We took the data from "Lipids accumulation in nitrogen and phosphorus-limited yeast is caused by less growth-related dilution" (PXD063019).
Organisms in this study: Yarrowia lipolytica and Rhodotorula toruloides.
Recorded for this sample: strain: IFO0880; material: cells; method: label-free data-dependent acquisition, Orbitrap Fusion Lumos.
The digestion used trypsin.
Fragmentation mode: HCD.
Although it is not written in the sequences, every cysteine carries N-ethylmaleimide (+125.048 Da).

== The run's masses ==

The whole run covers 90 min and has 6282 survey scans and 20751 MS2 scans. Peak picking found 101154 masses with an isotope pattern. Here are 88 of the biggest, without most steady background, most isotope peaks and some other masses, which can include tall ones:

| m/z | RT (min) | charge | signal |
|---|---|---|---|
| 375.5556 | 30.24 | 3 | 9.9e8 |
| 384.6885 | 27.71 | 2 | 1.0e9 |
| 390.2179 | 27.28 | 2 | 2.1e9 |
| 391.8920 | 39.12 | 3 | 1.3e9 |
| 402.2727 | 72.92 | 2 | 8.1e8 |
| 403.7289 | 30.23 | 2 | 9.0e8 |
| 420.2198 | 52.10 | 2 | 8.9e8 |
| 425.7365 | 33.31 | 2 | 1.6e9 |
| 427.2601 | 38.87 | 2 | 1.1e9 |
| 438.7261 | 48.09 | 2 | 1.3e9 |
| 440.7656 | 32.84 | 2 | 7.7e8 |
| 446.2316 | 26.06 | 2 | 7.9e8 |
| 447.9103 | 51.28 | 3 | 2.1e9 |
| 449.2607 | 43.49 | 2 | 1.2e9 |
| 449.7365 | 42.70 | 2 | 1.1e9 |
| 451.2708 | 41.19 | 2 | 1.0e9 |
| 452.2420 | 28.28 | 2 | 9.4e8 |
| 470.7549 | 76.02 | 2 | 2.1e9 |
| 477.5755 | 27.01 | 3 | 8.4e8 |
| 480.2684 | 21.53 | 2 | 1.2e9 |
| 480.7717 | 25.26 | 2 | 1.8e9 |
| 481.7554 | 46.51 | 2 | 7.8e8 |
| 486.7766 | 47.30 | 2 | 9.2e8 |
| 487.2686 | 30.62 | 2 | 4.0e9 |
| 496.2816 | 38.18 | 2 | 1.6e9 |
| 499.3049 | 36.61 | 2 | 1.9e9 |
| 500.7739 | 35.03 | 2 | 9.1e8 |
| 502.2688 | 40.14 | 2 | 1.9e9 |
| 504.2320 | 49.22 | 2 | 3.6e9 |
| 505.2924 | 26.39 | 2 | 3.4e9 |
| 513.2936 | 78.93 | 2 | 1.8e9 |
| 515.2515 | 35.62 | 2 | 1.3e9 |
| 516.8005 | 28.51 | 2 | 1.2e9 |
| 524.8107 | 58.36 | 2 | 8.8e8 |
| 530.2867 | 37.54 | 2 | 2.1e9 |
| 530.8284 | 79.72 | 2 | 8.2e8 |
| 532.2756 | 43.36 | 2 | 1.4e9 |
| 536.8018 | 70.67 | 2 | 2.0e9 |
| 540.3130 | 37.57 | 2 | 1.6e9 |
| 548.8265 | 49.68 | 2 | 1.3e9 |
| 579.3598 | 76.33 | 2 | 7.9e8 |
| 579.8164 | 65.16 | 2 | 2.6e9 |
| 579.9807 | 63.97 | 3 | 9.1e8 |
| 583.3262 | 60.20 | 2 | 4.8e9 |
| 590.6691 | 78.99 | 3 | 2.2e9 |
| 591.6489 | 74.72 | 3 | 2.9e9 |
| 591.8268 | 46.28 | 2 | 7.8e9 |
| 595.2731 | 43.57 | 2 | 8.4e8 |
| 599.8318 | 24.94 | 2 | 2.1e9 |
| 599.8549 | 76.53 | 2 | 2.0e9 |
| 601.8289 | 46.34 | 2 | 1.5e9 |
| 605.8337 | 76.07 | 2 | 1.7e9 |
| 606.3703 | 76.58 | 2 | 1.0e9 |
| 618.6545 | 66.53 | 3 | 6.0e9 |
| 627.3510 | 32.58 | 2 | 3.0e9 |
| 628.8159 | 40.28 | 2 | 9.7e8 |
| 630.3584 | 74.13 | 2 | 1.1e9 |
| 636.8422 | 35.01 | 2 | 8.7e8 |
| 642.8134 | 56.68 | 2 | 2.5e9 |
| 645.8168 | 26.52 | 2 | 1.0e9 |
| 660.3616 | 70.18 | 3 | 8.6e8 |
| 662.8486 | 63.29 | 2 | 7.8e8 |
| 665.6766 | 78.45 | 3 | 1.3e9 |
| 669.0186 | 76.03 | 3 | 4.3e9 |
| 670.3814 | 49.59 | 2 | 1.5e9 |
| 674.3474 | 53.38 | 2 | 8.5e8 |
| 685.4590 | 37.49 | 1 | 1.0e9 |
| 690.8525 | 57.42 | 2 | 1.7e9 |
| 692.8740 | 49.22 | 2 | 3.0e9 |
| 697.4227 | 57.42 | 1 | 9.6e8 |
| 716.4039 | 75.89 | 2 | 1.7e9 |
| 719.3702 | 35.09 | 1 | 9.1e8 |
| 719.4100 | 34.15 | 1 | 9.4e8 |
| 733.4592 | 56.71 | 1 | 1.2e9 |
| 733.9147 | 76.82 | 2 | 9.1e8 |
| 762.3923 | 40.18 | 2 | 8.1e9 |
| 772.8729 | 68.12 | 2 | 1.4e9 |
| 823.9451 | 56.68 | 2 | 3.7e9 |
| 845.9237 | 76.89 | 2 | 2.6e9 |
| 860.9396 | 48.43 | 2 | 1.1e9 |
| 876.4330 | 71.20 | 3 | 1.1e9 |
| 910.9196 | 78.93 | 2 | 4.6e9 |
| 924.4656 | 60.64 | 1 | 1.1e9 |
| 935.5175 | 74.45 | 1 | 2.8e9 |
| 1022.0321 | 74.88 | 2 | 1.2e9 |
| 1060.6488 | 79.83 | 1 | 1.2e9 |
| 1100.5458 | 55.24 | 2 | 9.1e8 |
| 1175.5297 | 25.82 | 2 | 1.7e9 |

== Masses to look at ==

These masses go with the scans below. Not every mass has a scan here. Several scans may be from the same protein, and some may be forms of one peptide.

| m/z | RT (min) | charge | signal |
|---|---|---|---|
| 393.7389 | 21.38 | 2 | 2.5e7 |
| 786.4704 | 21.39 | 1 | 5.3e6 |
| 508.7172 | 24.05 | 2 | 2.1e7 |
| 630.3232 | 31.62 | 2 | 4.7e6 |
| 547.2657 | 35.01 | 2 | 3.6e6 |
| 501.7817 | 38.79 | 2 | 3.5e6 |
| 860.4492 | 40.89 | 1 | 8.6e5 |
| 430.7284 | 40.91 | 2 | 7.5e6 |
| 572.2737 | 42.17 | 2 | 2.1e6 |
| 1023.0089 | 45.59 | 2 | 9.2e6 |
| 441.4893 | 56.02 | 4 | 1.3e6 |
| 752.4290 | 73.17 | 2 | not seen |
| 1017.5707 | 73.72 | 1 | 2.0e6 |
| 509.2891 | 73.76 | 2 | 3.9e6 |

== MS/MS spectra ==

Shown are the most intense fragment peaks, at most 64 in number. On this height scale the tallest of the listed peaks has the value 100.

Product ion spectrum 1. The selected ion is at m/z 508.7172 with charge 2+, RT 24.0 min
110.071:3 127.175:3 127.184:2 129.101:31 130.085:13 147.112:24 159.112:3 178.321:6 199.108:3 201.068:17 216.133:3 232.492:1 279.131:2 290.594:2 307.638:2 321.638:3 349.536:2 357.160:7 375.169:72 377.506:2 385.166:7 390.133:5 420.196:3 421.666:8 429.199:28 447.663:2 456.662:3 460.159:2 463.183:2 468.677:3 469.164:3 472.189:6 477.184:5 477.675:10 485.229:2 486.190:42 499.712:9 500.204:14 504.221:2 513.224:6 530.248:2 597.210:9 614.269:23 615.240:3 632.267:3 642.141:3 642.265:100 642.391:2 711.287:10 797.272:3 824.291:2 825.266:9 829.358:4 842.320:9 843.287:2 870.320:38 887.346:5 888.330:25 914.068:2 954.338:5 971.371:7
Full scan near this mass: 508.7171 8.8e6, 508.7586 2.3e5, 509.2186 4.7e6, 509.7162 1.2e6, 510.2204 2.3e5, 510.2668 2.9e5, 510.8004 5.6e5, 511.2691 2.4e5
Identified fragments: nothing assigned
Interpretation: not identified

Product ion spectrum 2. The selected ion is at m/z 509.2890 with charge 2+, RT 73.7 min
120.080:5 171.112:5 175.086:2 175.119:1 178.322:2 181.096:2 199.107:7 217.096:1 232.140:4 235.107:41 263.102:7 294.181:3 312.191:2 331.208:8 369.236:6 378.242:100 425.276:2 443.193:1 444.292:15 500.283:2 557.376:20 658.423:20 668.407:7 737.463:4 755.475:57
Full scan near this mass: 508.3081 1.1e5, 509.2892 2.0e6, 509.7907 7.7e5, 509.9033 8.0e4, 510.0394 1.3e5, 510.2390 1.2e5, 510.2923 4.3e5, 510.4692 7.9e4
Identified fragments: 175.119 y1 +R, 232.140 y2 +G, 331.208 y3 +V, 444.292 y4 +L, 557.376 y5 +L, 658.423 y6 +T, 755.475 y7 +P, 378.242 y7++, 263.102 b2 +DF, 737.463 y7-H2O, 369.236 y7-H2O++, 443.193 b4-H2O, 235.107 a2, 500.283 parent-H2O++, 171.112 int PT-CO, 181.096 int PT-H2O, 199.107 int PT, 294.181 int PTL-H2O, 312.191 int PTL, 425.276 int PTLL, 120.080 Imm-F
Interpretation: DFPTLLVGR
Probability correct: 99%
Protein: Cystathionine beta-lyase (FGENESH: predicted gene_1.343, A0A0K3C736)

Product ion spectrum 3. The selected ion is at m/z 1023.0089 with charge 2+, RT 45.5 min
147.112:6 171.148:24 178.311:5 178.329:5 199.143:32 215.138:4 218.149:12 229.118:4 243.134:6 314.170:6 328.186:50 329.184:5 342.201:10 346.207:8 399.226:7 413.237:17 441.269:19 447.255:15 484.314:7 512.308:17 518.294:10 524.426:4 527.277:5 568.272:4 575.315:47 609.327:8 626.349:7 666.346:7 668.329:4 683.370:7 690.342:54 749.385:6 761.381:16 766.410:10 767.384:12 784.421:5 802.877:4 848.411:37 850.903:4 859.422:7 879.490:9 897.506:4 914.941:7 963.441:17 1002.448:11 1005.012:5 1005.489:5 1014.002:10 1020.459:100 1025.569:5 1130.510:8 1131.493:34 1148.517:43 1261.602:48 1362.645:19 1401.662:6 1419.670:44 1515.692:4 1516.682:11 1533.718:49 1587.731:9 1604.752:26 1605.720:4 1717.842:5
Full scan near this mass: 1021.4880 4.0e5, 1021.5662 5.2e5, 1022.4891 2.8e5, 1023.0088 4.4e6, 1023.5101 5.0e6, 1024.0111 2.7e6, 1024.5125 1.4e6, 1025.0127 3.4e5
Identified fragments: 147.112 y1 +K, 218.149 y2 +A, 346.207 y3 +Q, 447.255 y4 +T, 518.294 y5 +A, 575.315 y6 +G, 690.342 y7 +N[Deamidated], 761.381 y8 +A, 848.411 y9 +S, 963.441 y10 +D, 1020.459 y11 +G, 1148.517 y12 +Q, 1261.602 y13 +L, 1362.645 y14 +T, 1419.670 y15 +G, 1533.718 y16 +N, 1604.752 y17 +A, 802.877 y17++, 1717.842 y18 +L, 859.422 y18++, 199.143 b2 +VV, 328.186 b3 +E, 441.269 b4 +L, 512.308 b5 +A, 626.349 b6 +N, 683.370 b7 +G, 784.421 b8 +T, 897.506 b9 +L, 1025.569 b10 +Q, 329.184 y3-NH3, 1002.448 y11-H2O, 1130.510 y12-H2O, 1131.493 y12-NH3, 1401.662 y15-H2O, 1515.692 y16-H2O, 1516.682 y16-NH3, 1587.731 y17-NH3, 850.903 y18-NH3++, 914.941 y19-H2O++, 609.327 b6-NH3, 666.346 b7-NH3, 766.410 b8-H2O, 767.384 b8-NH3, 879.490 b9-H2O, 171.148 a2, 484.314 a5, 1014.002 parent-H2O++, 215.138 int TL, 229.118 int VE, 243.134 int EL, 314.170 int ELA, 342.201 int VEL, 413.237 int VELA
Interpretation: VVELANGTLQGDSAN[Deamidated]GATQAK
Probability correct: 99%
Protein: Cystathionine beta-lyase (FGENESH: predicted gene_1.343, A0A0K3C736)

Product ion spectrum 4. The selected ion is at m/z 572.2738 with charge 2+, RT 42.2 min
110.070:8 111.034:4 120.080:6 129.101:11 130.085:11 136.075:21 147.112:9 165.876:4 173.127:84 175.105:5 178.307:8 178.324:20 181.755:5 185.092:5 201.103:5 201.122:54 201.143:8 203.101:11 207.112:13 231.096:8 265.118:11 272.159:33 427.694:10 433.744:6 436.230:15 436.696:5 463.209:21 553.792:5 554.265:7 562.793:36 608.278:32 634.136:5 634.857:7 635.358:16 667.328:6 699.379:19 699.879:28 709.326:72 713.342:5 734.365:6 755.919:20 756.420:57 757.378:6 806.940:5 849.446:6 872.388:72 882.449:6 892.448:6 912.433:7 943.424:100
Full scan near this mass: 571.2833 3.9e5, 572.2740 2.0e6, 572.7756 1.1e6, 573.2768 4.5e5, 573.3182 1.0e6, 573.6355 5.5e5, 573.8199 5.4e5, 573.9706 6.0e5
Identified fragments: 436.230 y3 +FNR, 608.278 y5 +GD, 709.326 y6 +T, 872.388 y7 +Y, 436.696 y7++, 943.424 y8 +A, 201.122 b2 +SL, 272.159 b3 +A, 427.694 y7-H2O++, 463.209 y8-H2O++, 173.127 a2, 265.118 int YT, 120.080 Imm-F, 136.075 Imm-Y
Interpretation: SLAYTGDFNR
Probability correct: 99%
Protein: Proteophosphoglycan ppg4 (FGENESH: predicted gene_12.115, A0A0K3CKA1)

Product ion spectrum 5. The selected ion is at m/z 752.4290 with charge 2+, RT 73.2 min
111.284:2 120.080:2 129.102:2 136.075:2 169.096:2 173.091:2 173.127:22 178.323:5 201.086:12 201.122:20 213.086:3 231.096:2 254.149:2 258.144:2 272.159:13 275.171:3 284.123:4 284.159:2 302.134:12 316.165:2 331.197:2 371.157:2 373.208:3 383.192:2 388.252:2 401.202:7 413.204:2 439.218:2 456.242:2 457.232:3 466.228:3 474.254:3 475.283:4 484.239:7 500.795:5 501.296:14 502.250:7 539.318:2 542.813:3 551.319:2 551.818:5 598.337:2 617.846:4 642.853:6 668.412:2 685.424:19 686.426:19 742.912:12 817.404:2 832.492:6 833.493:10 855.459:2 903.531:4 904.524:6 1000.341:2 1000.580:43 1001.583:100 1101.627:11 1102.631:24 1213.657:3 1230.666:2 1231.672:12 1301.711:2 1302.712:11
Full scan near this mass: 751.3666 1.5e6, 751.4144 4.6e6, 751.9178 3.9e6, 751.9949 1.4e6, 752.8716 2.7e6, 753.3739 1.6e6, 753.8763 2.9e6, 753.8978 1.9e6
Identified fragments: nothing assigned
Interpretation: no confident match

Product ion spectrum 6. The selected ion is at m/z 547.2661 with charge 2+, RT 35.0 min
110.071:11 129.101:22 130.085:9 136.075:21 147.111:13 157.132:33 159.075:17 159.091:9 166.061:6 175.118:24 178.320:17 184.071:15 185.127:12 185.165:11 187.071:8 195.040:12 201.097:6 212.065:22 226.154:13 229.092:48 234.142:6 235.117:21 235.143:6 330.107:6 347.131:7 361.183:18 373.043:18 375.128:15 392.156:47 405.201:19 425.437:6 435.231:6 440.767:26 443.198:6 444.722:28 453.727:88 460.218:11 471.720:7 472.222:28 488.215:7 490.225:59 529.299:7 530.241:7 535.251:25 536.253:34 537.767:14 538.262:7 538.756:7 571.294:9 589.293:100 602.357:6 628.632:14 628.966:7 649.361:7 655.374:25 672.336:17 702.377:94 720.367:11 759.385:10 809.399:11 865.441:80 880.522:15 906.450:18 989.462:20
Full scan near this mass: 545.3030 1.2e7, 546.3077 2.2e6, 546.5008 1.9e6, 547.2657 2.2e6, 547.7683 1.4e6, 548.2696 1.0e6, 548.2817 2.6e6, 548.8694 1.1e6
Identified fragments: 175.118 y1 +R, 361.183 y3 +AD, 490.225 y4 +E, 589.293 y5 +V, 702.377 y6 +L, 865.441 y7 +Y, 229.092 b2 +NN, 392.156 b3 +Y, 212.065 b2-NH3, 375.128 b3-NH3, 488.215 b4-NH3, 201.097 a2, 538.262 parent-H2O++, 538.756 parent-NH3++, 159.075 int AD-CO, 187.071 int AD, 136.075 Imm-Y
Interpretation: NNYLVEADR
Probability correct: 99%
Protein: RHTO0S10e02322g1_1 (RHTO0S_10e02322g, A0A061B4X5)

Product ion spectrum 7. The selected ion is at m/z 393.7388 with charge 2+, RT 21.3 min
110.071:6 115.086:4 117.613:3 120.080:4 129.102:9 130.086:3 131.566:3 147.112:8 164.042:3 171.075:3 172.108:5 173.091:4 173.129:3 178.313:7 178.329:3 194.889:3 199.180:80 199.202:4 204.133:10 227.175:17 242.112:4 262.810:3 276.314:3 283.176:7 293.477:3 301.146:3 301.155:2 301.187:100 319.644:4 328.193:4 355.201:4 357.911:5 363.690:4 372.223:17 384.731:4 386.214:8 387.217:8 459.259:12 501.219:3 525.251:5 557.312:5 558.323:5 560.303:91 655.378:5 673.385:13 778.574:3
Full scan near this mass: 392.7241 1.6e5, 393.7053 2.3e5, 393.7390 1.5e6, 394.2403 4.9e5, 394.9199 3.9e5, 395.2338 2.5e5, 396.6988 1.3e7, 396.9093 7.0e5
Identified fragments: 147.112 y1 +K, 204.133 y2 +G, 301.187 y3 +P, 372.223 y4 +A, 459.259 y5 +S, 560.303 y6 +T, 673.385 y7 +I, 227.175 b2 +II, 129.102 y1-H2O, 130.086 y1-NH3, 283.176 y3-H2O, 355.201 y4-NH3, 655.378 y7-H2O, 328.193 y7-H2O++, 199.180 a2, 384.731 parent-H2O++
Interpretation: IITSAPGK
Probability correct: 99%
Protein: Cystathionine beta-lyase (FGENESH: predicted gene_1.343, A0A0K3C736)

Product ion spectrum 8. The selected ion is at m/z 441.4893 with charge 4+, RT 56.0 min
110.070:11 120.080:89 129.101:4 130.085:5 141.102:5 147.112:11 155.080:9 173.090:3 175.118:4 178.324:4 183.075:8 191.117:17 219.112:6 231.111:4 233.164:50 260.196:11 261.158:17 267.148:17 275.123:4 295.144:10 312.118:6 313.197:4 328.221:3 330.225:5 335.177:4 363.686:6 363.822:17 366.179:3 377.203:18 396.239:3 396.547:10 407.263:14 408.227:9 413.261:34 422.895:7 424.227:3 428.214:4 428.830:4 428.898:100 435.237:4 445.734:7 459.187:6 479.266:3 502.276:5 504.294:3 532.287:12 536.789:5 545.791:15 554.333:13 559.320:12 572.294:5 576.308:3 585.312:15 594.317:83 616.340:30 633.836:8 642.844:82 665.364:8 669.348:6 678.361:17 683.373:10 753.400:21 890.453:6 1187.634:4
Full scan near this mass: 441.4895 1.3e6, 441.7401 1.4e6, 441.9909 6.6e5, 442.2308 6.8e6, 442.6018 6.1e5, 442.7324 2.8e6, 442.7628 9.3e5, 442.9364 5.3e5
Identified fragments: 175.118 y1 +R, 559.320 y5, 616.340 y6 +G, 753.400 y7 +H, 377.203 y7++, 890.453 y8 +H, 445.734 y8++, 502.276 y9++ +L, 545.791 y10++ +S, 1187.634 y11 +P, 594.317 y11++, 396.547 y11+++, 642.844 y12++ +P, 428.898 y12+++, 678.361 y13++ +A, 261.158 b2 +LF, 408.227 b3 +F, 479.266 b4 +A, 536.789 y10-H2O++, 585.312 y11-H2O++, 633.836 y12-H2O++, 669.348 y13-H2O++, 233.164 a2, 155.080 int GP, 191.117 int FA-CO, 219.112 int FA, 267.148 int FF-CO, 275.123 int HH, 295.144 int FF, 366.179 int FFA, 435.237 int PSLH, 532.287 int PPSLH, 572.294 int PSLHH, 110.070 Imm-H, 120.080 Imm-F
Interpretation: LFFAPPSLHHGPTVSR
Probability correct: 99%
Protein: Putative ferric reductase transmembrane component (FGENESH: predicted gene_6.304, A0A0K3CJY6)

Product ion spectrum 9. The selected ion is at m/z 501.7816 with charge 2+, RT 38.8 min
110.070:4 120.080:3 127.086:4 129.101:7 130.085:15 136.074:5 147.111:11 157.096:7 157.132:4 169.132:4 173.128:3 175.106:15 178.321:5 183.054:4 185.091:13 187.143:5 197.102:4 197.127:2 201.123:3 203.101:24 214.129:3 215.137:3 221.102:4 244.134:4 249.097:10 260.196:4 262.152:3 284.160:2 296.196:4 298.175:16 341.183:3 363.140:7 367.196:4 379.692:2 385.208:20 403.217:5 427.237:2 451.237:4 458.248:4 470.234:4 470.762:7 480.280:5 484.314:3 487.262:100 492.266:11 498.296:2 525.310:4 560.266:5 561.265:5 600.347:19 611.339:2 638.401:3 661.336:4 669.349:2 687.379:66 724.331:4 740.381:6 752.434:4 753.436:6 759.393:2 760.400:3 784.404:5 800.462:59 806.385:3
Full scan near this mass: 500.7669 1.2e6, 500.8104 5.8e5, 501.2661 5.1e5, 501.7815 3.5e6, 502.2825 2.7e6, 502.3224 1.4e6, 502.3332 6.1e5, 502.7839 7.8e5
Identified fragments: 262.152 y2 +SR, 487.262 y4 +PQ, 244.134 y4++, 600.347 y5 +I, 687.379 y6 +S, 800.462 y7 +L, 203.101 b2 +TT, 403.217 b4 +LS, 470.234 y4-NH3, 185.091 b2-H2O, 298.175 b3-H2O, 385.208 b4-H2O, 498.296 b5-H2O, 175.106 a2, 173.128 int LS-CO, 187.143 int TL-CO, 197.127 int TL-H2O, 201.123 int LS, 215.137 int TL
Interpretation: TTLSIPQSR
Probability correct: 99%
Protein: Cystathionine beta-lyase (FGENESH: predicted gene_1.343, A0A0K3C736)

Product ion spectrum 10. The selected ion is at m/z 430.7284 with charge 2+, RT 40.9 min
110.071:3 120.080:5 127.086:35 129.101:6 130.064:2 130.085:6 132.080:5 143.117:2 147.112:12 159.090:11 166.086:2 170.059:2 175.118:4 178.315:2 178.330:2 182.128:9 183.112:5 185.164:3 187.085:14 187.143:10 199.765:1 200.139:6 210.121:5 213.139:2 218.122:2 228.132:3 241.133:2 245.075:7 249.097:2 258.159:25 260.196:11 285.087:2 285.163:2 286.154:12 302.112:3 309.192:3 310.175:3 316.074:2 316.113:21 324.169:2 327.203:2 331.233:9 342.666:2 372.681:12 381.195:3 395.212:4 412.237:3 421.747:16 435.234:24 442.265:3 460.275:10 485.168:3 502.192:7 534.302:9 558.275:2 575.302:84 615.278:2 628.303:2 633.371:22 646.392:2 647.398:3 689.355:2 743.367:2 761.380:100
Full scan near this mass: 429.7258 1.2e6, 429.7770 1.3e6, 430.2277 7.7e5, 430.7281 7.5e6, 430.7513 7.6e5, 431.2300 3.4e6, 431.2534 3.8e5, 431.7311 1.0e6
Identified fragments: 147.112 y1 +K, 260.196 y2 +L, 331.233 y3 +A, 460.275 y4 +E, 575.302 y5 +D, 761.380 y6 +W, 381.195 y6++, 286.154 b2 +VW, 129.101 y1-H2O, 130.085 y1-NH3, 442.265 y4-H2O, 558.275 y5-NH3, 743.367 y6-H2O, 372.681 y6-NH3++, 258.159 a2, 245.075 int DE, 302.112 int WD, 316.113 int DEA, 502.192 int WDEA, 159.090 Imm-W
Interpretation: VWDEALK
Probability correct: 99%
Protein: Proteophosphoglycan ppg4 (FGENESH: predicted gene_12.115, A0A0K3CKA1)

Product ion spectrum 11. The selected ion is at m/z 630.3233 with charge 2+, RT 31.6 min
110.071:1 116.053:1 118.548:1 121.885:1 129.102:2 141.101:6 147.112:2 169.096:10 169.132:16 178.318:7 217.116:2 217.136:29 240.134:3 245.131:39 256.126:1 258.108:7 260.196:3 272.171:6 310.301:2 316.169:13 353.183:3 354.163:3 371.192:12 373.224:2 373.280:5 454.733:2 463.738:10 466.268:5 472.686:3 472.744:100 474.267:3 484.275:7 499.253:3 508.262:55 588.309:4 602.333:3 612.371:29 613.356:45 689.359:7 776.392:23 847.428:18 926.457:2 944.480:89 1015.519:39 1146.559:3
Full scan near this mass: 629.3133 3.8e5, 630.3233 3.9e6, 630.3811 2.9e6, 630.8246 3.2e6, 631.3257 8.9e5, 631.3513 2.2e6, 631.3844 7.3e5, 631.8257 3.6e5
Identified fragments: 272.171 y2 +PR, 373.224 y3 +T, 474.267 y4 +T, 588.309 y5 +N, 689.359 y6 +T, 776.392 y7 +S, 847.428 y8 +A, 944.480 y9 +P, 472.744 y9++, 1015.519 y10 +A, 508.262 y10++, 1146.559 y11 +M, 245.131 b2 +LM, 316.169 b3 +A, 463.738 y9-H2O++, 499.253 y10-H2O++, 217.136 a2, 141.101 int AP-CO, 169.096 int AP, 240.134 int APA
Interpretation: LMAPASTNTTPR
Probability correct: 99%
Protein: RHTO0S10e04478g1_1 (RHTO0S_10e04478g, A0A061BDN0)

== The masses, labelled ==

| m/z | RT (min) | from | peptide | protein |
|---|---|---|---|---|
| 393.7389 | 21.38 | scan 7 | IITSAPGK | Cystathionine beta-lyase (A0A0K3C736) |
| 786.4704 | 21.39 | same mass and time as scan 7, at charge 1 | IITSAPGK | Cystathionine beta-lyase (A0A0K3C736) |
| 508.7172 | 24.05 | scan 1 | unassigned | - |
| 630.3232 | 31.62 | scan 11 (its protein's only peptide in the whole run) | LMAPASTNTTPR | RHTO0S10e04478g1_1 (A0A061BDN0) (rests on one peptide) |
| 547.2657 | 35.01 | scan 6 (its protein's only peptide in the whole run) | NNYLVEADR | RHTO0S10e02322g1_1 (A0A061B4X5) (rests on one peptide) |
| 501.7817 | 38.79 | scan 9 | TTLSIPQSR | Cystathionine beta-lyase (A0A0K3C736) |
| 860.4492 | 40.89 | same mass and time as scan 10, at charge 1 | VWDEALK | Proteophosphoglycan ppg4 (A0A0K3CKA1) |
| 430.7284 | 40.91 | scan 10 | VWDEALK | Proteophosphoglycan ppg4 (A0A0K3CKA1) |
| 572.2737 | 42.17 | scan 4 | SLAYTGDFNR | Proteophosphoglycan ppg4 (A0A0K3CKA1) |
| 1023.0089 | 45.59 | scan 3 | VVELANGTLQGDSAN[Deamidated]GATQAK | Cystathionine beta-lyase (A0A0K3C736) |
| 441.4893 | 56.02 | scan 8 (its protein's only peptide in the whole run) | LFFAPPSLHHGPTVSR | Putative ferric reductase transmembrane component (A0A0K3CJY6) (rests on one peptide) |
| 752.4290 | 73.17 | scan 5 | unassigned | - |
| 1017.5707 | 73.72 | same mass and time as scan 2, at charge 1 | DFPTLLVGR | Cystathionine beta-lyase (A0A0K3C736) |
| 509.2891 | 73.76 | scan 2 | DFPTLLVGR | Cystathionine beta-lyase (A0A0K3C736) |

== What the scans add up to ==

- Scans 2, 3, 7 and 9: 4 peptides of Cystathionine beta-lyase (FGENESH: predicted gene_1.343, A0A0K3C736). These scans cover residues 439-459, 463-470, 1243-1251 and 1863-1871 of its 2165 residues.
- Scans 4 and 10: 2 peptides of Proteophosphoglycan ppg4 (FGENESH: predicted gene_12.115, A0A0K3CKA1). These scans cover residues 201-207 and 347-356 of its 778 residues.